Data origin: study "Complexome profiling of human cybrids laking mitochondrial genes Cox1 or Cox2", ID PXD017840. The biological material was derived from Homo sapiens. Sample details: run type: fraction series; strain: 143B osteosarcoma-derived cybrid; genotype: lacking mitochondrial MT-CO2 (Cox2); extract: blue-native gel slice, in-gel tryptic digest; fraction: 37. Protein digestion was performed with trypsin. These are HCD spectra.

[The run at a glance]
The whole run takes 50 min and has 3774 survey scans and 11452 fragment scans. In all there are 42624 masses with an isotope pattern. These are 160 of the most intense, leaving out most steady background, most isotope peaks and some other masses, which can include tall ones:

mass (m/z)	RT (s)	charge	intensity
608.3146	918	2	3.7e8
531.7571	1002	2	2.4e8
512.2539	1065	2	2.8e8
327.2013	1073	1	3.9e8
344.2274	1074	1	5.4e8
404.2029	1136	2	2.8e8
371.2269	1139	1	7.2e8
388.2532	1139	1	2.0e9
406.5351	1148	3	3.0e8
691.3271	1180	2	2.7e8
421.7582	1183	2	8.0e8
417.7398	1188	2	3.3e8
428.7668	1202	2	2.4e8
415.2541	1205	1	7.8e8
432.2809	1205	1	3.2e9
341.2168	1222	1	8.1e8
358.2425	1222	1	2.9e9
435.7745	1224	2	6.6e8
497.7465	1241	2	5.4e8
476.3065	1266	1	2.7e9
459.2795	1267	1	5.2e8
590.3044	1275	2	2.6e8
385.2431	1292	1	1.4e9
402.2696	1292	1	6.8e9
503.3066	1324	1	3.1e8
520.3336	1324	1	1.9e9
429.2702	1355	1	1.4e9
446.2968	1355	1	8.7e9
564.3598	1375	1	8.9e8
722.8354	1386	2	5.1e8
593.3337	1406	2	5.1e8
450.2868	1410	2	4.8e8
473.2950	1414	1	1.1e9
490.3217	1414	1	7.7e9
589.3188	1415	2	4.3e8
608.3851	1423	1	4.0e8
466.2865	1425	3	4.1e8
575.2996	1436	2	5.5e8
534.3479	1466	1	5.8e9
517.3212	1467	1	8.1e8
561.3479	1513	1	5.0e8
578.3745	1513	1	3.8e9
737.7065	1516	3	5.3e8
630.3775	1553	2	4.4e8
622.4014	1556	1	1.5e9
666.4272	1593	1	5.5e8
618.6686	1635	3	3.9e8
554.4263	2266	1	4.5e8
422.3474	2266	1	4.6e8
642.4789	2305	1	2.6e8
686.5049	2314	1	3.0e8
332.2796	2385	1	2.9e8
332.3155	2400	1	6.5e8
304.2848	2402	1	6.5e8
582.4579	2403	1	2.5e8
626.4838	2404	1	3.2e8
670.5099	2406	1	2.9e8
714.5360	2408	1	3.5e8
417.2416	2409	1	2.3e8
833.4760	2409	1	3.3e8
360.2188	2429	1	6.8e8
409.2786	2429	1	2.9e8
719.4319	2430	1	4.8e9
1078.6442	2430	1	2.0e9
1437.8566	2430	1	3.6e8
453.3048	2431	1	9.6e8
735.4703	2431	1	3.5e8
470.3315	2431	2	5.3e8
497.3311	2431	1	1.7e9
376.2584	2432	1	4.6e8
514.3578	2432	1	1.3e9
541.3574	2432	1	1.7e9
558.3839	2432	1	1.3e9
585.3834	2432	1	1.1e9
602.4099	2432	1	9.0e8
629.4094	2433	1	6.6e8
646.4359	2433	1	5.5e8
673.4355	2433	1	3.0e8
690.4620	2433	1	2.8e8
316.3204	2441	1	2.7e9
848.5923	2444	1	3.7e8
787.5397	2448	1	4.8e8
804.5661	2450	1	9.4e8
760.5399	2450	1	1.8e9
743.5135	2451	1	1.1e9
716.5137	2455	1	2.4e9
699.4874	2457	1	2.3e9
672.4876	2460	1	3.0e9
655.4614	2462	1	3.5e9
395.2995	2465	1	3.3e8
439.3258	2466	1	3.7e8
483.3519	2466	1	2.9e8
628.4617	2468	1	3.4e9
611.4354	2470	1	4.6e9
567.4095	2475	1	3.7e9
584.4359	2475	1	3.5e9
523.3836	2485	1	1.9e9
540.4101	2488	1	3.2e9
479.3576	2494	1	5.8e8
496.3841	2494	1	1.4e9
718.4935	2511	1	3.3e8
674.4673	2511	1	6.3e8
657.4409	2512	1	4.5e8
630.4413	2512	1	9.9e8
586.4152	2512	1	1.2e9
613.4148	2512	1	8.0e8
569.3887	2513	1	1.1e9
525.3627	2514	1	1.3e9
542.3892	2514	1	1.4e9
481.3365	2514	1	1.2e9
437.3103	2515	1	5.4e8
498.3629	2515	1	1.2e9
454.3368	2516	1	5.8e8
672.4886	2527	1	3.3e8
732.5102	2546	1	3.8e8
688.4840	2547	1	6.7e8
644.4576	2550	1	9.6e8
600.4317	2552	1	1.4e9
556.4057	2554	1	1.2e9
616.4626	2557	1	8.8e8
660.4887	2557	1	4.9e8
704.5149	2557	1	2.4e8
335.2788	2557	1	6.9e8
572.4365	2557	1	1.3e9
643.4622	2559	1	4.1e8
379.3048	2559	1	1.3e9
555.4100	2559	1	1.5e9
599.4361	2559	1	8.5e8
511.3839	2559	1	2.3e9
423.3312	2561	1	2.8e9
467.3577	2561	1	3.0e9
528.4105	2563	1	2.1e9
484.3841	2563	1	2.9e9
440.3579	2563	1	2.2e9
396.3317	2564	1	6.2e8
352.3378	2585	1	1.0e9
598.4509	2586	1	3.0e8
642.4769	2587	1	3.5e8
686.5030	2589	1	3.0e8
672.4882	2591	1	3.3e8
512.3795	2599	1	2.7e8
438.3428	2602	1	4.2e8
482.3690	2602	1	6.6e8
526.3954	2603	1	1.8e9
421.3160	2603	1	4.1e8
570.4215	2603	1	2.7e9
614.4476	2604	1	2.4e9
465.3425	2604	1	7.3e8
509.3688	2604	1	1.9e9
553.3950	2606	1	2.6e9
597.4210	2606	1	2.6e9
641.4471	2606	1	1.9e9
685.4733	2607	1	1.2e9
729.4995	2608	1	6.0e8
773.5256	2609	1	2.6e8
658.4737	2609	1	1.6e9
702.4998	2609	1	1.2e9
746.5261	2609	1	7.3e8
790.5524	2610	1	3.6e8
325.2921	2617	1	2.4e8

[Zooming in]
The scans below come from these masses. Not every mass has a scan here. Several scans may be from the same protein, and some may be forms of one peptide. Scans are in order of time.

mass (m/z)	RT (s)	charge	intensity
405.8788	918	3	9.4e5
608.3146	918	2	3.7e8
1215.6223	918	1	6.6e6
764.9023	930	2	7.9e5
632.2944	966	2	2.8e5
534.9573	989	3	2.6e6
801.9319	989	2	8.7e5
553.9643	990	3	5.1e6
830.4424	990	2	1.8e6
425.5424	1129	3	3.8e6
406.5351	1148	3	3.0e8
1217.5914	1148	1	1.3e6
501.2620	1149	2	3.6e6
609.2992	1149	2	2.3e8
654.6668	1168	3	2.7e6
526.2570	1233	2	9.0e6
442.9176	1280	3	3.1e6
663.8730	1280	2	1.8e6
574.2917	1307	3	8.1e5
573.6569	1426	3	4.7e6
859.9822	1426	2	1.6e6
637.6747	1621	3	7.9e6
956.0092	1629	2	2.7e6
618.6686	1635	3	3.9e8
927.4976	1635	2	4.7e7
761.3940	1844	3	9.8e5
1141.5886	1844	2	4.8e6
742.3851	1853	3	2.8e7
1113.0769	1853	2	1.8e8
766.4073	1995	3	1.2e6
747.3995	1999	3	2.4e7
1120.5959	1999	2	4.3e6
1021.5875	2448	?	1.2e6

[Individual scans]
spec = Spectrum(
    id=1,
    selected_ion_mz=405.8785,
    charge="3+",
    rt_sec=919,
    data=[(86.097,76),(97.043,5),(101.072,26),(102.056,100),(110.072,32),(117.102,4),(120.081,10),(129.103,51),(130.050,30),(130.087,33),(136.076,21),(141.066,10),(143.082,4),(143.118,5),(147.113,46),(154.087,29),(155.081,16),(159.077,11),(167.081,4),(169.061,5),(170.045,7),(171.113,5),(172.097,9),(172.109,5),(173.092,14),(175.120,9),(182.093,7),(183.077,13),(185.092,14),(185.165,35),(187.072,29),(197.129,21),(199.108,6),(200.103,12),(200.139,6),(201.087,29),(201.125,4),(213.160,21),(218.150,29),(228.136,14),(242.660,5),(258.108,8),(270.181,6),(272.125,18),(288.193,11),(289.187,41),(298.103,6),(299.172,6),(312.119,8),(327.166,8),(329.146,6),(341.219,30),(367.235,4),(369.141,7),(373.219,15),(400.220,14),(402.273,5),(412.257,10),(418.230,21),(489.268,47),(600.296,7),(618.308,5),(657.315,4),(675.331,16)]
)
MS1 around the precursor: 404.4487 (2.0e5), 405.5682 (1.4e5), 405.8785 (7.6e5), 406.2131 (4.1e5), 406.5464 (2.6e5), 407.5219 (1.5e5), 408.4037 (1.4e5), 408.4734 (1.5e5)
Labelled peaks: {"immonium L/I": 86.097, "immonium Q": 101.072, "immonium E": 102.056, "y1-H2O": 129.103, "y1-NH3": 130.087, "y1": 147.113, "a2": 185.165, "y2-H2O": 200.139, "y2-NH3": 201.125, "b2": 213.160, "y2": 218.150, "AEG internal": 258.108, "AEA internal": 272.125, "y3": 289.187, "VQA internal": 299.172, "QAE internal": 329.146, "b3": 341.219, "y4-H2O": 400.220, "b4": 412.257, "y4": 418.230, "y5": 489.268, "y6-H2O": 600.296, "y6": 618.308, "y7-H2O": 657.315, "y7": 675.331}
Proposed peptide: IVQAEGEAEAAK
P(correct): 99%
Source protein: Prohibitin-2 (PHB2, Q99623)

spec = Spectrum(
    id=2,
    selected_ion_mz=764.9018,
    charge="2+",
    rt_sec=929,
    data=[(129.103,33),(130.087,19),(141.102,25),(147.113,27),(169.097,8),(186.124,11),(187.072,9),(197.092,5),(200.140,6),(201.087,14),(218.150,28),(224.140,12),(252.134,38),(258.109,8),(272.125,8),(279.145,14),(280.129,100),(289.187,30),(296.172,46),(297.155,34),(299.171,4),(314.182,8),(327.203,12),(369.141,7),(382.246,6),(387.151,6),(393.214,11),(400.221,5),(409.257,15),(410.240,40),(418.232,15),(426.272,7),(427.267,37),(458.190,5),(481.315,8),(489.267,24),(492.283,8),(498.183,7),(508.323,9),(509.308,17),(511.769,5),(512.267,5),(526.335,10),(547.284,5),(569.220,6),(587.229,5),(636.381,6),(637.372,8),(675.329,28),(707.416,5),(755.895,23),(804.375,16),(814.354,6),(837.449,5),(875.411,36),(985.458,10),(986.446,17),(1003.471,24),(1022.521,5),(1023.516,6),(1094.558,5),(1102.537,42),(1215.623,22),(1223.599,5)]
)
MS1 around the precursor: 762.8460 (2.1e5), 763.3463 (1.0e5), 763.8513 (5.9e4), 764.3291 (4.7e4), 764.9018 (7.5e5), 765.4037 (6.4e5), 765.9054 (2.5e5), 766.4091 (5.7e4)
Relative to scan 1, the neutral mass is about 313.18 Da heavier. Recurring here: that scan's y1, y2, y3, y4, y5 and y7. Moved by the same mass: scan 1's b2 to 526.335 (b4 here).
Labelled peaks: {"y1-H2O": 129.103, "y1-NH3": 130.087, "y1": 147.113, "EG internal": 187.072, "y2-H2O": 200.140, "AE internal": 201.087, "y2": 218.150, "AEG internal": 258.109, "AEA internal": 272.125, "y3": 289.187, "b2-H2O": 296.172, "b2-NH3": 297.155, "VQA internal": 299.171, "b2": 314.182, "AEGE internal": 387.151, "y4-H2O": 400.221, "b3-H2O": 409.257, "b3-NH3": 410.240, "y4": 418.232, "b3": 427.267, "y5": 489.267, "b4-H2O": 508.323, "b4-NH3": 509.308, "b9-H2O++": 511.769, "b9-H2O++ iso1": 512.267, "b4": 526.335, "b10-H2O++": 547.284, "b5-H2O": 636.381, "b5-NH3": 637.372, "y7": 675.329, "b6-H2O": 707.416, "precursor-H2O++": 755.895, "y8": 804.375, "b7-NH3": 837.449, "y9": 875.411, "y10-H2O": 985.458, "y10-NH3": 986.446, "y10": 1003.471, "b9-H2O": 1022.521, "b9-NH3": 1023.516, "b10-NH3": 1094.558, "y11": 1102.537, "y12": 1215.623, "b11-NH3": 1223.599}
Proposed peptide: QK(cam)IVQAEGEAEAAK
P(correct): 70%
Source protein: Prohibitin-2 (PHB2, Q99623), if the peptide is right

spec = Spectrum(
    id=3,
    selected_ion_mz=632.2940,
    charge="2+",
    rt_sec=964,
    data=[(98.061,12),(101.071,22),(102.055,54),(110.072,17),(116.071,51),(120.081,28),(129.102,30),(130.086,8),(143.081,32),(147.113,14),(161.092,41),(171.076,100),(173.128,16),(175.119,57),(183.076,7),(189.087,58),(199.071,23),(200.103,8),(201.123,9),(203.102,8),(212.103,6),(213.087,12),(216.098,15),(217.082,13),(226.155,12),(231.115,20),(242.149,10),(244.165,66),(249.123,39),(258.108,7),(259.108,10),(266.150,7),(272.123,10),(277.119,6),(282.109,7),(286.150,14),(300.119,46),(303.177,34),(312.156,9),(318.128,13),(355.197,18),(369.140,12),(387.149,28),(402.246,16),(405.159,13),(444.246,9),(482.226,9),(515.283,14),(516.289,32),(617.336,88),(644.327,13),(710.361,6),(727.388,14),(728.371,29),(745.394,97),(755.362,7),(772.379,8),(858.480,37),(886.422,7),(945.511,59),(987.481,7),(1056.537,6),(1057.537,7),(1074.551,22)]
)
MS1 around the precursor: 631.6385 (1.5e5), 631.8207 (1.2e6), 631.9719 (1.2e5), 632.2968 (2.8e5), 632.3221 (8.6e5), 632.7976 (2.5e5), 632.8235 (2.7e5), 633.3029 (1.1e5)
Labelled peaks: {"immonium Q": 101.071, "a1": 102.055, "immonium F": 120.081, "y1-H2O": 129.102, "y1-NH3": 130.086, "y1": 147.113, "y2-H2O": 226.155, "y2": 244.165, "a2": 249.123, "b2-H2O": 259.108, "EAA internal": 272.123, "b2": 277.119, "y3-H2O": 355.197, "y4": 444.246, "y5": 515.283, "y6": 644.327, "y7-NH3": 755.362, "y7": 772.379, "y8": 886.422, "y9": 987.481}
Proposed peptide: EFTNQEAAEPK
P(correct): 99%
Source protein: Leucine-rich repeat flightless-interacting protein 1 (LRRFIP1, Q32MZ4)

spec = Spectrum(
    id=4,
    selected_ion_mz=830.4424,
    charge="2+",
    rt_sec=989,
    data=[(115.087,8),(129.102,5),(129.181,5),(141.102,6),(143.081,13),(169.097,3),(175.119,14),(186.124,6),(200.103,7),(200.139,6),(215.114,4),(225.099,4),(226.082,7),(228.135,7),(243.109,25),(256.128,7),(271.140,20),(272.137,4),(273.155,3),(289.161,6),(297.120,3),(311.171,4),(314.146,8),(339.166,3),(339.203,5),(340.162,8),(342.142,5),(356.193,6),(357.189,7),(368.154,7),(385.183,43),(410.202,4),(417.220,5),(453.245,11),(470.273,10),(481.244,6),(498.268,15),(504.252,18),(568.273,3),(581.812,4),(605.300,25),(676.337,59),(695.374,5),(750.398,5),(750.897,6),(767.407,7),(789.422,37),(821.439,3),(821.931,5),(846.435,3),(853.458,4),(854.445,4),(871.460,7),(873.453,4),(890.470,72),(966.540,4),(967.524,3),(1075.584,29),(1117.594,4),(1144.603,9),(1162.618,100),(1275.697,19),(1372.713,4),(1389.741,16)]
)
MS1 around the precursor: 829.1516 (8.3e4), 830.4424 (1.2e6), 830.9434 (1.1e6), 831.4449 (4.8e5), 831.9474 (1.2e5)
Labelled peaks: {"a2": 115.087, "b2": 143.081, "y1": 175.119, "AQ internal": 200.103, "NI-CO internal": 200.139, "QN-CO internal": 215.114, "NI internal": 228.135, "QN internal": 243.109, "b3": 271.140, "y2-NH3": 272.137, "SK(cam) internal": 273.155, "y2": 289.161, "AQN internal": 314.146, "QNI internal": 356.193, "a4": 357.189, "b4-NH3": 368.154, "b4": 385.183, "y3": 417.220, "a5": 470.273, "b5-NH3": 481.244, "b5": 498.268, "y4": 504.252, "b6-NH3": 568.273, "y10++": 581.812, "y5": 605.300, "y6": 676.337, "y12++": 695.374, "y13-H2O++": 750.398, "y13-NH3++": 750.897, "y7": 789.422, "precursor-H2O++": 821.439, "precursor-NH3++": 821.931, "b8-H2O": 853.458, "b8": 871.460, "y8": 890.470, "b9-H2O": 966.540, "b9-NH3": 967.524, "y9": 1075.584, "y10-H2O": 1144.603, "y10": 1162.618, "y11": 1275.697, "y12-NH3": 1372.713, "y12": 1389.741}
Proposed peptide: AAQNISK(cam)TIATSQNR
P(correct): 90%
Source protein: Prohibitin-2 (PHB2, Q99623)

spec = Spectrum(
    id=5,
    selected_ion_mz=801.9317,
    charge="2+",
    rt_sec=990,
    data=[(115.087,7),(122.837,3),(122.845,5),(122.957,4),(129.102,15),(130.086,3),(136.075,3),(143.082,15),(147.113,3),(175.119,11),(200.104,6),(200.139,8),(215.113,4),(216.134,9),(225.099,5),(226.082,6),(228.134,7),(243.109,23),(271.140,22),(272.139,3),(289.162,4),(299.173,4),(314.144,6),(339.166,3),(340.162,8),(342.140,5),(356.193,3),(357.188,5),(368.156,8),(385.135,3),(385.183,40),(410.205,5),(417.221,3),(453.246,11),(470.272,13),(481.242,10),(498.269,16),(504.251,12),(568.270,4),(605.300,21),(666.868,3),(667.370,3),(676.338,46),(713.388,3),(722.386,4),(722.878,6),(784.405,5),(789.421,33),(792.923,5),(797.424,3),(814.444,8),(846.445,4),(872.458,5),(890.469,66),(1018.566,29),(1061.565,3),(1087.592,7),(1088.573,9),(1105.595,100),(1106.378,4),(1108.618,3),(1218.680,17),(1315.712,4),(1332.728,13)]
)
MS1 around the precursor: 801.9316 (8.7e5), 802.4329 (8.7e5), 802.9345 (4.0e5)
Compared with scan 4, this peptide measures about 57.02 Da lighter. Shared peaks include scan 4's y1, y2, y3, y4, y5, y6, y7 and y8. Moved by the same mass: scan 4's b8 to 814.444, y9 to 1018.566, y10 to 1105.595, y11 to 1218.680, y12 to 1332.728.
Labelled peaks: {"a2": 115.087, "b2": 143.082, "y1": 175.119, "AQ internal": 200.104, "NI-CO internal": 200.139, "QN-CO internal": 215.113, "SK internal": 216.134, "NI internal": 228.134, "QN internal": 243.109, "b3": 271.140, "y2-NH3": 272.139, "y2": 289.162, "AQN internal": 314.144, "QNI internal": 356.193, "a4": 357.188, "b4-NH3": 368.156, "b4": 385.183, "y3": 417.221, "a5": 470.272, "b5-NH3": 481.242, "b5": 498.269, "y4": 504.251, "b6-NH3": 568.270, "y5": 605.300, "y12++": 666.868, "y12++ iso1": 667.370, "y6": 676.338, "b7": 713.388, "y13-NH3++": 722.386, "y7": 789.421, "precursor-H2O++": 792.923, "b8": 814.444, "y8-H2O": 872.458, "y8": 890.469, "y9": 1018.566, "y10-H2O": 1087.592, "y10-NH3": 1088.573, "y10": 1105.595, "y11": 1218.680, "y12": 1332.728}
Proposed peptide: AAQNISKTIATSQNR
P(correct): 99%
Source protein: Prohibitin-2 (PHB2, Q99623)

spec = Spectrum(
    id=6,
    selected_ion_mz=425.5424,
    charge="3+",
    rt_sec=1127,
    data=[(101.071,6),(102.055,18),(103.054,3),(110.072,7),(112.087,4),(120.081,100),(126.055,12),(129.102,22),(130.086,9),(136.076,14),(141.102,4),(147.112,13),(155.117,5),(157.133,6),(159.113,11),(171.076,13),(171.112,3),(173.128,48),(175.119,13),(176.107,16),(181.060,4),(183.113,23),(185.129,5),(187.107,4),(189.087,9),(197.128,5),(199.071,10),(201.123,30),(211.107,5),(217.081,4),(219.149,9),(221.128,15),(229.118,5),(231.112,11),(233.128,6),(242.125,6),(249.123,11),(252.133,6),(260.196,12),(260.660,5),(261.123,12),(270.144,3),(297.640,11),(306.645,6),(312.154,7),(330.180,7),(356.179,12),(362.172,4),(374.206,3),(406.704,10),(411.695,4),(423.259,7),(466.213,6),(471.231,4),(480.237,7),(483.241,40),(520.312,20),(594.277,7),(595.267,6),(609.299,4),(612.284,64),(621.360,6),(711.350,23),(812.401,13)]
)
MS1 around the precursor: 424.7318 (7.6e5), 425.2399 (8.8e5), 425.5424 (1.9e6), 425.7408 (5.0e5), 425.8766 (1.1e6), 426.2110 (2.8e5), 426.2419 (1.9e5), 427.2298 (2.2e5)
Labelled peaks: {"a1": 102.055, "immonium H": 110.072, "immonium R-NH3": 112.087, "immonium F": 120.081, "SV-CO internal": 159.113, "TV-CO internal": 173.128, "y1": 175.119, "TV-H2O internal": 183.113, "SV internal": 187.107, "a2": 189.087, "b2-H2O": 199.071, "TV internal": 201.123, "VE-H2O internal": 211.107, "b2": 217.081, "FT-CO internal": 221.128, "VE internal": 229.118, "FT-H2O internal": 231.112, "y4++": 242.125, "FT internal": 249.123, "y5-H2O++": 297.640, "y5++": 306.645, "y6++": 356.179, "y7++": 406.704, "y4-NH3": 466.213, "y8-H2O++": 471.231, "y8++": 480.237, "y4": 483.241, "y5-H2O": 594.277, "y5": 612.284, "y6": 711.350, "y7": 812.401}
Proposed peptide: ESVFTVEGGH(cam)R
P(correct): 70%
Source protein: Prohibitin-2 (PHB2, Q99623), if the peptide is right

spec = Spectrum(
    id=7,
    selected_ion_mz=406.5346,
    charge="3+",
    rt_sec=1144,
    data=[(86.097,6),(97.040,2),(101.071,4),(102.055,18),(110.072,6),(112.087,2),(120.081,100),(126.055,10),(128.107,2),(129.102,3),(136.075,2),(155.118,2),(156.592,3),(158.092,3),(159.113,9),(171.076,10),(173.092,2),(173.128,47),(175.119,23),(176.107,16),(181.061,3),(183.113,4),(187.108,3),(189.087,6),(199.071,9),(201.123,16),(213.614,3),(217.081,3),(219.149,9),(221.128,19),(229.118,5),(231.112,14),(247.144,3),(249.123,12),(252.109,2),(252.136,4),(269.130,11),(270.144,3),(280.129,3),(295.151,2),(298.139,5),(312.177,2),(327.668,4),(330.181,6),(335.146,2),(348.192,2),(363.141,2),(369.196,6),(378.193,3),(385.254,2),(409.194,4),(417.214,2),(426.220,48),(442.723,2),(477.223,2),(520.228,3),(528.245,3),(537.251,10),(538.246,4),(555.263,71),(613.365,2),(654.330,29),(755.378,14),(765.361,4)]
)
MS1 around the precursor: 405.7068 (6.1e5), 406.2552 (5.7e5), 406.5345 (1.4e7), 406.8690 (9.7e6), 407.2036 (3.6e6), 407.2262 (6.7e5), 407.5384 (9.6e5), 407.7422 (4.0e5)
Labelled peaks: {"a1": 102.055, "immonium H": 110.072, "immonium R-NH3": 112.087, "immonium F": 120.081, "y2++": 156.592, "y1-NH3": 158.092, "SV-CO internal": 159.113, "TV-CO internal": 173.128, "y1": 175.119, "TV-H2O internal": 183.113, "SV internal": 187.108, "a2": 189.087, "b2-H2O": 199.071, "TV internal": 201.123, "y4++": 213.614, "b2": 217.081, "VF-CO internal": 219.149, "FT-CO internal": 221.128, "VE internal": 229.118, "FT-H2O internal": 231.112, "VF internal": 247.144, "FT internal": 249.123, "GGH internal": 252.109, "y5-H2O++": 269.130, "y2-NH3": 295.151, "b3-H2O": 298.139, "y2": 312.177, "y6++": 327.668, "VFT-H2O internal": 330.181, "VFT internal": 348.192, "y3": 369.196, "y7++": 378.193, "y4-NH3": 409.194, "y4": 426.220, "y8-H2O++": 442.723, "y5-H2O": 537.251, "y5": 555.263, "y6": 654.330, "y7": 755.378}
Proposed peptide: ESVFTVEGGHR
P(correct): 99%
Source protein: Prohibitin-2 (PHB2, Q99623)

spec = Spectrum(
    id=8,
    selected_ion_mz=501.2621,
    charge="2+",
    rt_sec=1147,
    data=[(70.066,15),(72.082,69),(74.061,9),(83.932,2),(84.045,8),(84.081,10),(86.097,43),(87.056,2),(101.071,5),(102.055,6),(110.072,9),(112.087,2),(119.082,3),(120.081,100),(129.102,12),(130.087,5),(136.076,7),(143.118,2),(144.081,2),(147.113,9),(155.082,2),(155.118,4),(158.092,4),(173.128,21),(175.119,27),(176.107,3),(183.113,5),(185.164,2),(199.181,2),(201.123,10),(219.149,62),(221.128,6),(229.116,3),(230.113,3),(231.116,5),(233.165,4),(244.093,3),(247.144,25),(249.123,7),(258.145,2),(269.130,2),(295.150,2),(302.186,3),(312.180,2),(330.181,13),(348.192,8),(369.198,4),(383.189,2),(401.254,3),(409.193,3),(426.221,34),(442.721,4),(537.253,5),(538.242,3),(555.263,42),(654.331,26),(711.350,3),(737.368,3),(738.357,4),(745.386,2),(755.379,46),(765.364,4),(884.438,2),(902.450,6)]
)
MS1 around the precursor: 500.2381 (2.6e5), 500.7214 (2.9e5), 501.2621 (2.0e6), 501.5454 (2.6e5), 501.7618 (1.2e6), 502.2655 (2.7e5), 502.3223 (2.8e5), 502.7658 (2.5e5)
Against scan 7, this peptide measures about 216.07 Da lighter. The two peak together, so the shorter may have broken off the longer in the ion source. Shared peaks include that scan's y1, y2, y3, y4, y5, y6 and y7.
Labelled peaks: {"immonium V": 72.082, "immonium T": 74.061, "immonium E-H2O": 84.045, "immonium E": 102.055, "immonium H": 110.072, "immonium R-NH3": 112.087, "immonium F": 120.081, "y1-NH3": 158.092, "TV-CO internal": 173.128, "y1": 175.119, "TV-H2O internal": 183.113, "TV internal": 201.123, "a2": 219.149, "FT-CO internal": 221.128, "VE internal": 229.116, "EGG internal": 244.093, "b2": 247.144, "FT internal": 249.123, "y5-H2O++": 269.130, "y2-NH3": 295.150, "y2": 312.180, "b3-H2O": 330.181, "b3": 348.192, "y3": 369.198, "y4-NH3": 409.193, "y4": 426.221, "y8-H2O++": 442.721, "y5-H2O": 537.253, "y5-NH3": 538.242, "y5": 555.263, "y6": 654.331, "y7-H2O": 737.368, "y7-NH3": 738.357, "y7": 755.379, "y8-H2O": 884.438, "y8": 902.450}
Proposed peptide: VFTVEGGHR
P(correct): 99%
Source protein: Prohibitin-2 (PHB2, Q99623)

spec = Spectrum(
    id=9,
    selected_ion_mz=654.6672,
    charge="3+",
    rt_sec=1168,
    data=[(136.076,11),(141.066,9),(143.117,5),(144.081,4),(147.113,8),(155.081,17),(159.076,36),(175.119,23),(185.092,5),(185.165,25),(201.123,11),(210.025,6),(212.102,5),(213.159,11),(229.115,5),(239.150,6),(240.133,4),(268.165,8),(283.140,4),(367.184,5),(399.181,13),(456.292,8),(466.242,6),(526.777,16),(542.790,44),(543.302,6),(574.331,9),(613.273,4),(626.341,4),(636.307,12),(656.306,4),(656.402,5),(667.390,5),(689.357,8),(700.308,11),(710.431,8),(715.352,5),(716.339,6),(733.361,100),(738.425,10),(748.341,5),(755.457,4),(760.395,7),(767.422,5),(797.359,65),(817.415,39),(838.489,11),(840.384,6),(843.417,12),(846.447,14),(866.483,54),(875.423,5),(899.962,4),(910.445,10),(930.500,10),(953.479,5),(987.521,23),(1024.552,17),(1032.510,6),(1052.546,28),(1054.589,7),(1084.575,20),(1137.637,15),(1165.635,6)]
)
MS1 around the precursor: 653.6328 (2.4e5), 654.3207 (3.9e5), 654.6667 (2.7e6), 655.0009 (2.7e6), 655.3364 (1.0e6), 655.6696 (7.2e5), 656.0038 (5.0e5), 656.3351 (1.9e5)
Labelled peaks: {"immonium Y": 136.076, "y1": 175.119, "a2": 185.165, "b2": 213.159, "PNA internal": 283.140, "y6-CH4SO++": 367.184, "y6++": 399.181, "b4": 456.292, "y3": 466.242, "b9++": 526.777, "y4": 613.273, "y5-CH4SO": 636.307, "b6": 667.390, "y5": 700.308, "a7": 710.431, "y6-CH4SO": 733.361, "b7": 738.425, "y6": 797.359, "a8": 838.489, "y14-CH4SO++": 843.417, "y7-CH4SO": 846.447, "b8": 866.483, "y14++": 875.423, "y7": 910.445, "a9": 1024.552, "y8-CH4SO": 1032.510, "b9": 1052.546, "a10": 1137.637, "b10": 1165.635}
Proposed peptide: VLSRPNAQE(cam)LPSM(ox)YQR
P(correct): 90%
Source protein: Prohibitin-2 (PHB2, Q99623)

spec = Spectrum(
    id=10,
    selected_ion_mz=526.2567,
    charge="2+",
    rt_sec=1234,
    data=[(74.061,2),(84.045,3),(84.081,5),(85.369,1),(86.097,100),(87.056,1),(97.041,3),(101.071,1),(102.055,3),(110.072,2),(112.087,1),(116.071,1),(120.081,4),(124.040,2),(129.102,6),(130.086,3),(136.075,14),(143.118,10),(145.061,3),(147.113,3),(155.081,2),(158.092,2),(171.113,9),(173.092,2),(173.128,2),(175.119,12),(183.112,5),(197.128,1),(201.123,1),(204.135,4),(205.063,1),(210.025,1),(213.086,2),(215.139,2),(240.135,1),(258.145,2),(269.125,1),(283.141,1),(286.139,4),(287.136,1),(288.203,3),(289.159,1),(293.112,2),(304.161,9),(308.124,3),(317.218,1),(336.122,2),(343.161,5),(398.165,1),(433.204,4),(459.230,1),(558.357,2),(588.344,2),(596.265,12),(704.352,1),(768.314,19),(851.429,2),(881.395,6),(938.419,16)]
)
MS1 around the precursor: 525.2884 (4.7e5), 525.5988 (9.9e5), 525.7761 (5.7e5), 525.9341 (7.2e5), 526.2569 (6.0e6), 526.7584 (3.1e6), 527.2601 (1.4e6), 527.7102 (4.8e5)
Labelled peaks: {"immonium E-H2O": 84.045, "immonium L/I": 86.097, "immonium E": 102.055, "immonium R-NH3": 112.087, "immonium Y": 136.075, "a2": 143.118, "y1-NH3": 158.092, "b2": 171.113, "y1": 175.119, "LD(cam)-CO internal": 258.145, "LD(cam) internal": 286.139, "y2-NH3": 287.136, "YE internal": 293.112, "y2": 304.161, "GLD(cam) internal": 343.161, "y3": 433.204, "y4": 596.265, "y5": 768.314, "y6": 881.395, "y7": 938.419}
Proposed peptide: LGLD(cam)YEER
P(correct): 90%
Source protein: Prohibitin-2 (PHB2, Q99623)

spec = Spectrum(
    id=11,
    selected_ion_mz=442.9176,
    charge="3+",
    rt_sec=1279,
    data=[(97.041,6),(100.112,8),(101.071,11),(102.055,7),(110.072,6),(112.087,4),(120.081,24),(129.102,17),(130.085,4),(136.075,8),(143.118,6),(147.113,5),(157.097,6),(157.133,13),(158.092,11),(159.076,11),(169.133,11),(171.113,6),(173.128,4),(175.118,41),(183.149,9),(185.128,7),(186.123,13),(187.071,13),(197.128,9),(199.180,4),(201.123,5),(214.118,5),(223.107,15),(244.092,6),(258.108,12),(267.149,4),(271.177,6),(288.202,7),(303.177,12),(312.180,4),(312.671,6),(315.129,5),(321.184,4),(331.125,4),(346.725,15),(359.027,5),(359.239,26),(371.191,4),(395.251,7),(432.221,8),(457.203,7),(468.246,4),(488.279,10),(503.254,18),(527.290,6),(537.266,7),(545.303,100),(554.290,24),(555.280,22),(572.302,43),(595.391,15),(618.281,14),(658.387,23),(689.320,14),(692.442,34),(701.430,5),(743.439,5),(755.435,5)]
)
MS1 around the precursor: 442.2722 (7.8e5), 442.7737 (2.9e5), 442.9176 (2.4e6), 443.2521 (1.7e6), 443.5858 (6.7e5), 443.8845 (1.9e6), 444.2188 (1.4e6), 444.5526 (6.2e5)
Labelled peaks: {"immonium E": 102.055, "immonium R-NH3": 112.087, "LG-CO internal": 143.118, "AL-CO internal": 157.133, "y1-NH3": 158.092, "GE-CO internal": 159.076, "LG internal": 171.113, "y1": 175.118, "AL internal": 185.128, "GE internal": 187.071, "EN internal": 244.092, "GEA internal": 258.108, "y2-NH3": 271.177, "y2": 288.202, "y6-NH3++": 321.184, "ENS internal": 331.125, "y3": 359.239, "LGEA internal": 371.191, "b4-NH3": 468.246, "y4": 488.279, "y5-H2O": 527.290, "y5": 545.303, "b5-H2O": 554.290, "b5-NH3": 555.280, "b5": 572.302, "y6": 658.387, "y7": 755.435}
Proposed peptide: KLENSPLGEALR
P(correct): 99%
Source protein: OCIA domain-containing protein 1 (OCIAD1, Q9NX40)

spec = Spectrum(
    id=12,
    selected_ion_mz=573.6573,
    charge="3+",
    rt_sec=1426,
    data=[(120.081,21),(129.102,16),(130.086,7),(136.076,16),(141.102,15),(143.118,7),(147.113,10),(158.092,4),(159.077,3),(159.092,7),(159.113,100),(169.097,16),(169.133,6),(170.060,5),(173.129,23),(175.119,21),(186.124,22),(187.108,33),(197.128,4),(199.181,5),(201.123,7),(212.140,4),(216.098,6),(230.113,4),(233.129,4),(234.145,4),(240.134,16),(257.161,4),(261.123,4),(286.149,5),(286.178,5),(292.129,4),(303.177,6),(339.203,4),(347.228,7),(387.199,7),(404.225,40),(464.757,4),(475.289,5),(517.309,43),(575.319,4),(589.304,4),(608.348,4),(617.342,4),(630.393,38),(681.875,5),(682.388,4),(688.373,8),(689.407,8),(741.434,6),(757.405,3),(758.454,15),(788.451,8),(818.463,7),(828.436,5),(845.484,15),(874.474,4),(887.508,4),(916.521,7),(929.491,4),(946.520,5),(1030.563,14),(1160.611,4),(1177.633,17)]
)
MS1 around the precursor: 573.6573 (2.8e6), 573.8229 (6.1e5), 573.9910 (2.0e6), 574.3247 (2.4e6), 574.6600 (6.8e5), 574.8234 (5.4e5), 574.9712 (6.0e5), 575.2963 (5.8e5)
Labelled peaks: {"immonium F": 120.081, "y1-NH3": 158.092, "AS internal": 159.077, "a2": 159.113, "b2-H2O": 169.097, "y1": 175.119, "b2": 187.108, "SQ internal": 216.098, "TQ internal": 230.113, "AK(cam) internal": 257.161, "y2-NH3": 286.149, "b3": 286.178, "y2": 303.177, "b4-H2O": 339.203, "y3-NH3": 387.199, "y3": 404.225, "y4": 517.309, "y5": 630.393, "y11++": 681.875, "y6": 758.454, "y7": 845.484, "b8": 874.474, "y8": 916.521, "y9": 1030.563, "y10-NH3": 1160.611, "y10": 1177.633}
Proposed peptide: SVVAK(cam)FNASQLITQR
P(correct): 90%
Source protein: Prohibitin-2 (PHB2, Q99623)

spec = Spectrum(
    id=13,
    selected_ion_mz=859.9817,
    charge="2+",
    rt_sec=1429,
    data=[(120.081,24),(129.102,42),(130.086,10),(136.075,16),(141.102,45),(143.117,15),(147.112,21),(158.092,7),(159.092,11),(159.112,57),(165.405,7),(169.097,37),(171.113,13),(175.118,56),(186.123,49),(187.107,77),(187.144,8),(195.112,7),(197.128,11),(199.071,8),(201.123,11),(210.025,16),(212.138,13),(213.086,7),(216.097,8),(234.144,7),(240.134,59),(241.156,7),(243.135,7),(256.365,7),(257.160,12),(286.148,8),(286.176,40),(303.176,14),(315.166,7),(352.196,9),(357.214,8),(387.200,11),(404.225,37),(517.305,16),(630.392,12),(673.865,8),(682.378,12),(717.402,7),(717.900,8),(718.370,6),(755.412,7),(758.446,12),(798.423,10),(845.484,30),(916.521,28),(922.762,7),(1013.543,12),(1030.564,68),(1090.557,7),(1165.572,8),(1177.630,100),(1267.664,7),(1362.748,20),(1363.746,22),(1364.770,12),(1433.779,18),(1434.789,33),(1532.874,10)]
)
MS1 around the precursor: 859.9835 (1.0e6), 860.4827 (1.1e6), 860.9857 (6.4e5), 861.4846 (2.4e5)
Same neutral mass as scan 12, in a different charge state and at about the same time. The peaks in common include that scan's y3, y4, y5, y6, y7, y8, y9 and y10.
Labelled peaks: {"immonium F": 120.081, "VA-CO internal": 143.117, "y1-NH3": 158.092, "a2": 159.112, "b2-H2O": 169.097, "VA internal": 171.113, "y1": 175.118, "b2": 187.107, "SQ internal": 216.097, "AK(cam) internal": 257.160, "y2-NH3": 286.148, "b3": 286.176, "y2": 303.176, "b4": 357.214, "y3-NH3": 387.200, "y3": 404.225, "y4": 517.305, "y5": 630.392, "y12++": 717.402, "y12++ iso1": 717.900, "y6": 758.446, "y7": 845.484, "y8": 916.521, "y9-NH3": 1013.543, "y9": 1030.564, "y10": 1177.630, "y11": 1362.748, "y11 iso1": 1363.746, "y12": 1433.779}
Proposed peptide: SVVAK(cam)FNASQLITQR
P(correct): 90%
Source protein: Prohibitin-2 (PHB2, Q99623)

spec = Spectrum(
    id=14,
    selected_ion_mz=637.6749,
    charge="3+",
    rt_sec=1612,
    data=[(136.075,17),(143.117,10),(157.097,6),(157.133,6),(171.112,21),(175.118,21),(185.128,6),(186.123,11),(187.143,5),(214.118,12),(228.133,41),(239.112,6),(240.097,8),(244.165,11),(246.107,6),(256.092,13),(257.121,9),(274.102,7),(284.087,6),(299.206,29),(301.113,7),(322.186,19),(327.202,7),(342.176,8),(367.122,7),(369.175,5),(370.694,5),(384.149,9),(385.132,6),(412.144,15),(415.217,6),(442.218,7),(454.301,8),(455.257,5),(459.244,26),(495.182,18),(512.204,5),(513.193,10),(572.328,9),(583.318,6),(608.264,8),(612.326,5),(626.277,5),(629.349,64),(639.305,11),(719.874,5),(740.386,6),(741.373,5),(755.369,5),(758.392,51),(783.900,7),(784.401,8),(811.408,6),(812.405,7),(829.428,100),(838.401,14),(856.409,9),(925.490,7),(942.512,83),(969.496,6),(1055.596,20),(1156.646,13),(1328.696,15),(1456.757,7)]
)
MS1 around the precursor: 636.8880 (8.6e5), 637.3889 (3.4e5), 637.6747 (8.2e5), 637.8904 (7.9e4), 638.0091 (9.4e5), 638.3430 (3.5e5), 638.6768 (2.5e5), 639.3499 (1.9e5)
Labelled peaks: {"a2": 143.117, "GV internal": 157.097, "LA-CO internal": 157.133, "b2": 171.112, "y1": 175.118, "LA internal": 185.128, "GGV internal": 214.118, "b3": 228.133, "D(cam)T-CO internal": 246.107, "D(cam)T-H2O internal": 256.092, "QQ internal": 257.121, "D(cam)T internal": 274.102, "a4": 299.206, "QD(cam) internal": 301.113, "y2": 322.186, "b4": 327.202, "GGVQ internal": 342.176, "y6-H2O++": 370.694, "y7++": 415.217, "y3-NH3": 442.218, "b5": 455.257, "y3": 459.244, "y4": 572.328, "b6": 583.318, "y5-NH3": 612.326, "y5": 629.349, "y12-H2O++": 719.874, "y6-H2O": 740.386, "b7": 755.369, "y6": 758.392, "y13-H2O++": 783.900, "y13-NH3++": 784.401, "y7-NH3": 812.405, "y7": 829.428, "b8-H2O": 838.401, "b8": 856.409, "y8-NH3": 925.490, "y8": 942.512, "b9": 969.496, "y9": 1055.596, "y10": 1156.646, "y11": 1328.696, "y12": 1456.757}
Proposed peptide: IGGVQQD(cam)TILAEGLHFR
P(correct): 90%
Source protein: Prohibitin-2 (PHB2, Q99623)

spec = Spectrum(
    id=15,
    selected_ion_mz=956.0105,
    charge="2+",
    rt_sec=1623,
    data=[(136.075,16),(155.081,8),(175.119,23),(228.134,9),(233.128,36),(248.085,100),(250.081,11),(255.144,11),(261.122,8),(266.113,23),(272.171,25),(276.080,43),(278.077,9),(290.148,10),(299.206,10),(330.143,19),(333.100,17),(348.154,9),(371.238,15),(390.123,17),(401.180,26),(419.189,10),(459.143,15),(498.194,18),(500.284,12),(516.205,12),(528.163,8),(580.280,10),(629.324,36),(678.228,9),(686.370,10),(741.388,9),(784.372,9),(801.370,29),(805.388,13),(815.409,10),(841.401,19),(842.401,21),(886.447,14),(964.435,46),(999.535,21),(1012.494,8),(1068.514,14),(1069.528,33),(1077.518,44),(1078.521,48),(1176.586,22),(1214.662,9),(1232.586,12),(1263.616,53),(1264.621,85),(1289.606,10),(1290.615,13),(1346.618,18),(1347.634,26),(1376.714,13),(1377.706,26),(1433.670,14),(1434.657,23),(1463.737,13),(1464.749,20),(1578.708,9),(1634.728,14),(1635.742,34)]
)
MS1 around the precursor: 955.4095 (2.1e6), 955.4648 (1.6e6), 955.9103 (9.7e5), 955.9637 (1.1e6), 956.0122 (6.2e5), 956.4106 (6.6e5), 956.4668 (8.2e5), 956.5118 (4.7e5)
Labelled peaks: {"y1": 175.119, "b3": 228.134, "y5": 686.370, "y6": 815.409, "y7": 886.447, "y8": 999.535}
Proposed peptide: IGGVQQDTILAEGLH(cam)FR
P(correct): 35%
Source protein: Prohibitin-2 (PHB2, Q99623), if the peptide is right

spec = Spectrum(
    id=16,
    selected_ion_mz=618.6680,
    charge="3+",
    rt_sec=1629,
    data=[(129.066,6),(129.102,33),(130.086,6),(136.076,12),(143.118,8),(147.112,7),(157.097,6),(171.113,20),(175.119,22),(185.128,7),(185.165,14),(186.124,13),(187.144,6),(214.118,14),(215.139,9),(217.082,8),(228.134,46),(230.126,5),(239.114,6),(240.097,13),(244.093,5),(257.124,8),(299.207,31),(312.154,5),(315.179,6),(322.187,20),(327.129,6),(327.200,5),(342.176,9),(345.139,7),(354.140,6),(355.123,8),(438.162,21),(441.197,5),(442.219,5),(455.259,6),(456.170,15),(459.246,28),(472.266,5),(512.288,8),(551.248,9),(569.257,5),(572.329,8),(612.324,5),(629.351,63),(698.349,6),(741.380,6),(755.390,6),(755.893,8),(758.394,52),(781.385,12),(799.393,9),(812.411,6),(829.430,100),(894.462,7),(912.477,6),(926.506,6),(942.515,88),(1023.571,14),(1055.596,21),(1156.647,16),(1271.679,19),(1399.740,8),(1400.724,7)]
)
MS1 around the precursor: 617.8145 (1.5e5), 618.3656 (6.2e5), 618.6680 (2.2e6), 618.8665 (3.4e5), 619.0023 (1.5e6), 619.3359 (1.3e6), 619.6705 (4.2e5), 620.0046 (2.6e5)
Compared with scan 14, this peptide measures about 57.02 Da lighter. The peaks in common include that scan's y3, y4, y5, y6, y7, y8, y9 and y10. Moved by the same mass: that scan's b7 to 698.349, b8 to 799.393, b9 to 912.477, y11 to 1271.679, y12 to 1399.740.
Labelled peaks: {"GV-CO internal": 129.102, "a2": 143.118, "GV internal": 157.097, "b2": 171.113, "y1": 175.119, "LA internal": 185.128, "TI-CO internal": 187.144, "GGV internal": 214.118, "TI internal": 215.139, "DT internal": 217.082, "b3": 228.134, "y3++": 230.126, "QD internal": 244.093, "QQ internal": 257.124, "a4": 299.207, "y5++": 315.179, "y2": 322.187, "QDT-H2O internal": 327.129, "b4": 327.200, "GGVQ internal": 342.176, "QDT internal": 345.139, "y3-NH3": 442.219, "b5": 455.259, "y3": 459.246, "y4": 572.329, "y5-NH3": 612.324, "y5": 629.351, "b7": 698.349, "y13-H2O++": 755.390, "y13-NH3++": 755.893, "y6": 758.394, "b8-H2O": 781.385, "b8": 799.393, "y7-NH3": 812.411, "y7": 829.430, "b9-H2O": 894.462, "b9": 912.477, "y8": 942.515, "y9": 1055.596, "y10": 1156.647, "y11": 1271.679, "y12": 1399.740}
Proposed peptide: IGGVQQDTILAEGLHFR
P(correct): 99%
Source protein: Prohibitin-2 (PHB2, Q99623)

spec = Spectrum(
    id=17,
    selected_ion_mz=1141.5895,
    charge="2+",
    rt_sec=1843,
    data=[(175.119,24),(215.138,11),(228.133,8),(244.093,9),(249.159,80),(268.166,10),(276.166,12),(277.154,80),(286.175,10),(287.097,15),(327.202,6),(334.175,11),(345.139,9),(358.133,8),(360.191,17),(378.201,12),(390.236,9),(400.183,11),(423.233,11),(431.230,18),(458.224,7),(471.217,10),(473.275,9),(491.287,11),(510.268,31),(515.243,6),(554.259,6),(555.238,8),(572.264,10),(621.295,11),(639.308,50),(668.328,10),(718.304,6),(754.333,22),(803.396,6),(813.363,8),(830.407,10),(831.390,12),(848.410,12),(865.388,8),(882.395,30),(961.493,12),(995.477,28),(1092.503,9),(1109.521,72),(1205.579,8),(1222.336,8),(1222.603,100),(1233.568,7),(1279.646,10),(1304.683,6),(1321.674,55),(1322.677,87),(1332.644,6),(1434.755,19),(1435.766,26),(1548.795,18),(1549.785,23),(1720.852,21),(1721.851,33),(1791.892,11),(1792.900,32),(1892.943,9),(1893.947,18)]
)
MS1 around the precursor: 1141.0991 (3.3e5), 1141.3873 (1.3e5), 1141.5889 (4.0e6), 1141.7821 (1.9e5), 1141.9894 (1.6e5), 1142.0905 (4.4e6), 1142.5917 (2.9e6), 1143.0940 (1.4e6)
Labelled peaks: {"y1": 175.119, "LT internal": 215.138, "NL internal": 228.133, "AD(cam) internal": 244.093, "a2": 249.159, "LTA-H2O internal": 268.166, "y2": 276.166, "b2": 277.154, "LTA internal": 286.175, "D(cam)N internal": 287.097, "NLV internal": 327.202, "TAD(cam) internal": 345.139, "AD(cam)N internal": 358.133, "YLT-H2O internal": 360.191, "YLT internal": 378.201, "b3": 390.236, "D(cam)NL internal": 400.183, "y3": 423.233, "LTAD(cam) internal": 458.224, "AD(cam)NL internal": 471.217, "b4-H2O": 473.275, "b4": 491.287, "y4": 510.268, "y5-H2O": 621.295, "y5": 639.308, "y6": 754.333, "b7-H2O": 830.407, "b7-NH3": 831.390, "b7": 848.410, "y7": 882.395, "b8": 961.493, "y8": 995.477, "y9-NH3": 1092.503, "y9": 1109.521, "y10-NH3": 1205.579, "y10": 1222.603, "y11": 1321.674, "y11 iso1": 1322.677, "y12": 1434.755, "y12 iso1": 1435.766, "y13": 1548.795, "y14": 1720.852, "y14 iso1": 1721.851, "y15": 1791.892, "y16": 1892.943, "y16 iso1": 1893.947}
Proposed peptide: IYLTAD(cam)NLVLNLQDESFTR
P(correct): 90%
Source protein: Prohibitin-2 (PHB2, Q99623)

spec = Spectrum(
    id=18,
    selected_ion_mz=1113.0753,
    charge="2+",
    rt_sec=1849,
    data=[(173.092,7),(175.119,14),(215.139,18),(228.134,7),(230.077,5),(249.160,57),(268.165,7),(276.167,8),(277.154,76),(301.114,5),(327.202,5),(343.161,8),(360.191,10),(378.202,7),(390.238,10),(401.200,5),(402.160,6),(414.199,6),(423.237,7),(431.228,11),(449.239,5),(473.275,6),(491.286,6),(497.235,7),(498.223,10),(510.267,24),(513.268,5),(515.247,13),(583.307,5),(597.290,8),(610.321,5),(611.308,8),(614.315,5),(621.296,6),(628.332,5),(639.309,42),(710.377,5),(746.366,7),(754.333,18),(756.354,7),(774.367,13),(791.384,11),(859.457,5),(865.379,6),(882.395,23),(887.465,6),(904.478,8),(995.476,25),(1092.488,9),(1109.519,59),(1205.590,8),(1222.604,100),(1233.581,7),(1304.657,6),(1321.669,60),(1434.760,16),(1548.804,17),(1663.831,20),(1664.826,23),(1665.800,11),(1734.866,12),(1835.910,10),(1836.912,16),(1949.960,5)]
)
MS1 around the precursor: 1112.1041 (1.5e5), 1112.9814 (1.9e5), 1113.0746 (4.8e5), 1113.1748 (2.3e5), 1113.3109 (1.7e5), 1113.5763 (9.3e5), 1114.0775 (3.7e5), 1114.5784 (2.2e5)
Compared with scan 17, the neutral mass is about 57.03 Da lighter. Shared peaks include that scan's y6, y7, y8, y9, y10, y11, y12 and y13. Moved by the same mass: that scan's b7 to 791.384, b8 to 904.478, y14 to 1663.831, y15 to 1734.866, y16 to 1835.910.
Labelled peaks: {"TA internal": 173.092, "y1": 175.119, "LT internal": 215.139, "NL internal": 228.134, "DN internal": 230.077, "a2": 249.160, "y2": 276.167, "b2": 277.154, "ADN internal": 301.114, "NLV internal": 327.202, "DNL internal": 343.161, "YLT-H2O internal": 360.191, "YLT internal": 378.202, "b3": 390.238, "LTAD internal": 401.200, "TADN internal": 402.160, "ADNL internal": 414.199, "y3": 423.237, "YLTA internal": 449.239, "b4-H2O": 473.275, "b4": 491.286, "y4": 510.267, "y5-H2O": 621.296, "y5": 639.309, "y6": 754.333, "b7-NH3": 774.367, "b7": 791.384, "y7": 882.395, "b8": 904.478, "y8": 995.476, "y9-NH3": 1092.488, "y9": 1109.519, "y10-NH3": 1205.590, "y10": 1222.604, "y11-NH3": 1304.657, "y11": 1321.669, "y12": 1434.760, "y13": 1548.804, "y14": 1663.831, "y14 iso1": 1664.826, "y15": 1734.866, "y16": 1835.910, "y16 iso1": 1836.912}
Proposed peptide: IYLTADNLVLNLQDESFTR
P(correct): 99%
Source protein: Prohibitin-2 (PHB2, Q99623)

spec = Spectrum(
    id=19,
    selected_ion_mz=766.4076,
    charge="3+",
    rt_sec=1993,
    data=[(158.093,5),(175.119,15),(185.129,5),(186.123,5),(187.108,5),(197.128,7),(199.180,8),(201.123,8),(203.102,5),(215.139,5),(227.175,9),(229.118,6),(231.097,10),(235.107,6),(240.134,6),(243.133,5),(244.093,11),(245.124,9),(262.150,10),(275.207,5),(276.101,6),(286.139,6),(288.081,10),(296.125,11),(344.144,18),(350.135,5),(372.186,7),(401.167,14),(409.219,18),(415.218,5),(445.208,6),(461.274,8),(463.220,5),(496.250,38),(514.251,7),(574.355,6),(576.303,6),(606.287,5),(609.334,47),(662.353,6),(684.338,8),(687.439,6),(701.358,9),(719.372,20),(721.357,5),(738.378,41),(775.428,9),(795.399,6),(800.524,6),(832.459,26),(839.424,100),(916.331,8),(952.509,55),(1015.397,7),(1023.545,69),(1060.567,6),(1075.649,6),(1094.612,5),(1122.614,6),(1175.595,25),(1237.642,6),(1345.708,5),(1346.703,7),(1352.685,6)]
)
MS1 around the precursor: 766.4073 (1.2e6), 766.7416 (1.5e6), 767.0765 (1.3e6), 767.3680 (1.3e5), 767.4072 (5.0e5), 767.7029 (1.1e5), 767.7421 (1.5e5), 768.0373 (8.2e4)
Labelled peaks: {"y1-NH3": 158.093, "y1": 175.119, "AI internal": 185.129, "IT-H2O internal": 197.128, "LI-CO internal": 199.180, "SL internal": 201.123, "TE-CO internal": 203.102, "IT internal": 215.139, "LI internal": 227.175, "LD internal": 229.118, "TE internal": 231.097, "FS internal": 235.107, "b2-NH3": 240.134, "EL internal": 243.133, "y2-NH3": 245.124, "y2": 262.150, "DVA internal": 286.139, "LDD internal": 344.144, "DFS internal": 350.135, "b3": 372.186, "DDVA internal": 401.167, "y3": 409.219, "AITE internal": 415.218, "FSLI internal": 461.274, "DFSL internal": 463.220, "y4": 496.250, "b5": 606.287, "y5": 609.334, "b6-H2O": 701.358, "b6": 719.372, "y6-NH3": 721.357, "y6": 738.378, "b7": 832.459, "y7": 839.424, "y8": 952.509, "y9": 1023.545, "b9": 1060.567, "y10": 1122.614, "b10": 1175.595, "y11": 1237.642, "b12": 1345.708, "b12 iso1": 1346.703}
Proposed peptide: (cam)-AKDFSLILDDVAITELSFSR
P(correct): 50%
Other possibilities: AK(cam)DFSLILDDVAITELSFSR (15%); AKD(cam)FSLILDDVAITELSFSR (5%)
Source protein: Prohibitin-2 (PHB2, Q99623), if the peptide is right

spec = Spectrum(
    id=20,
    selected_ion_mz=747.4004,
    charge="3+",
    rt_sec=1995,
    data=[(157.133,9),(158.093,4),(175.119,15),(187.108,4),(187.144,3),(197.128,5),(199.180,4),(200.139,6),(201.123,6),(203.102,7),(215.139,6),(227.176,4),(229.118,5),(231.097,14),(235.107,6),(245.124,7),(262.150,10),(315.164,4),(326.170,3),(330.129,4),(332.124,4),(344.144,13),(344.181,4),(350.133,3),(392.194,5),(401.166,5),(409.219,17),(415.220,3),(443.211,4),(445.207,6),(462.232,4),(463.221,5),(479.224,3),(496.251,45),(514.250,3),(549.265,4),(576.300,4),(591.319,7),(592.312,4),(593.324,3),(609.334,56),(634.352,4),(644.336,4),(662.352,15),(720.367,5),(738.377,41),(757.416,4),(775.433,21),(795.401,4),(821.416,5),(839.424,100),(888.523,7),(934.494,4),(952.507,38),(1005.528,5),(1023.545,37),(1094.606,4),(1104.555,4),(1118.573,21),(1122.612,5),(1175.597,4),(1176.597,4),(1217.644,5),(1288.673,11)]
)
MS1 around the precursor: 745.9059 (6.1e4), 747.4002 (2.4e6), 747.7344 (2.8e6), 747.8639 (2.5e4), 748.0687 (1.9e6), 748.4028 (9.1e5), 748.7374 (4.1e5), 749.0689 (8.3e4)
Labelled peaks: {"y1-NH3": 158.093, "y1": 175.119, "IT-CO internal": 187.144, "IT-H2O internal": 197.128, "LI-CO internal": 199.180, "b2": 200.139, "SL internal": 201.123, "TE-CO internal": 203.102, "IT internal": 215.139, "LI internal": 227.176, "LD internal": 229.118, "TE internal": 231.097, "FS internal": 235.107, "y2-NH3": 245.124, "y2": 262.150, "b3": 315.164, "ITE-H2O internal": 326.170, "DDV internal": 330.129, "DFS-H2O internal": 332.124, "LDD internal": 344.144, "ITE internal": 344.181, "DFS internal": 350.133, "y3-NH3": 392.194, "DDVA internal": 401.166, "y3": 409.219, "AITE internal": 415.220, "LDDV internal": 443.211, "b4-NH3": 445.207, "b4": 462.232, "DFSL internal": 463.221, "y4-NH3": 479.224, "y4": 496.251, "b5": 549.265, "y5-H2O": 591.319, "y5-NH3": 592.312, "y5": 609.334, "a6": 634.352, "b6-H2O": 644.336, "b6": 662.352, "y6-H2O": 720.367, "y6": 738.377, "b7-H2O": 757.416, "b7": 775.433, "y7-H2O": 821.416, "y7": 839.424, "b8": 888.523, "y8-H2O": 934.494, "y8": 952.507, "y9-H2O": 1005.528, "y9": 1023.545, "b10": 1118.573, "y10": 1122.612, "b11": 1217.644, "b12": 1288.673}
Proposed peptide: AKDFSLILDDVAITELSFSR
P(correct): 99%
Source protein: Prohibitin-2 (PHB2, Q99623)

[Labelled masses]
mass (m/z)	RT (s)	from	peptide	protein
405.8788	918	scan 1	IVQAEGEAEAAK	PHB2
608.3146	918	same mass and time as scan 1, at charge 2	IVQAEGEAEAAK	PHB2
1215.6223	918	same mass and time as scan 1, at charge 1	IVQAEGEAEAAK	PHB2
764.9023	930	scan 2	QK(cam)IVQAEGEAEAAK (uncertain)	PHB2, if the peptide is right
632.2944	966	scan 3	EFTNQEAAEPK	LRRFIP1
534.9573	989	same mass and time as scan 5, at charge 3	AAQNISKTIATSQNR	PHB2
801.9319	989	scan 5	AAQNISKTIATSQNR	PHB2
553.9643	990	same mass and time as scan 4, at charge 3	AAQNISK(cam)TIATSQNR	PHB2
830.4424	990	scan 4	AAQNISK(cam)TIATSQNR	PHB2
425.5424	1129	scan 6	ESVFTVEGGH(cam)R (uncertain)	PHB2, if the peptide is right
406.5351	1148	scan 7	ESVFTVEGGHR	PHB2
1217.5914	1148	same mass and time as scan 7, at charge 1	ESVFTVEGGHR	PHB2
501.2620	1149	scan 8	VFTVEGGHR	PHB2
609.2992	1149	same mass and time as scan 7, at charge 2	ESVFTVEGGHR	PHB2
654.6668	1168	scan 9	VLSRPNAQE(cam)LPSM(ox)YQR	PHB2
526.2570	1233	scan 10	LGLD(cam)YEER	PHB2
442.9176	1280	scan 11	KLENSPLGEALR	OCIAD1
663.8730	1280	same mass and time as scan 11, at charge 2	KLENSPLGEALR	OCIAD1
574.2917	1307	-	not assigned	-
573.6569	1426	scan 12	SVVAK(cam)FNASQLITQR	PHB2
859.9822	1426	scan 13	SVVAK(cam)FNASQLITQR	PHB2
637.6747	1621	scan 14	IGGVQQD(cam)TILAEGLHFR	PHB2
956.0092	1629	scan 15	IGGVQQDTILAEGLH(cam)FR (only a guess)	PHB2, if the peptide is right
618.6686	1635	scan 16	IGGVQQDTILAEGLHFR	PHB2
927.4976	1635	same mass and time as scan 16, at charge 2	IGGVQQDTILAEGLHFR	PHB2
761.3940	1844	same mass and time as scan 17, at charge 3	IYLTAD(cam)NLVLNLQDESFTR	PHB2
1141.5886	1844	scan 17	IYLTAD(cam)NLVLNLQDESFTR	PHB2
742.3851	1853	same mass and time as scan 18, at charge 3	IYLTADNLVLNLQDESFTR	PHB2
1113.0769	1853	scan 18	IYLTADNLVLNLQDESFTR	PHB2
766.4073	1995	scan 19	(cam)-AKDFSLILDDVAITELSFSR (uncertain)	PHB2, if the peptide is right
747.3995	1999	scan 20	AKDFSLILDDVAITELSFSR	PHB2
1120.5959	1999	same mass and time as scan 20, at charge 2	AKDFSLILDDVAITELSFSR	PHB2
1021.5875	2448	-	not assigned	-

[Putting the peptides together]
- Scans 1, 4, 5, 7, 8, 9, 10, 12, 13, 14, 16, 17, 18 and 20: 10 peptides of Prohibitin-2 (PHB2, Q99623). These scans cover residues 38-48, 55-71, 108-131, 143-157, 172-191, 225-236 and 256-289 of its 299 residues. Scans 2, 6, 15 and 19 may belong here too.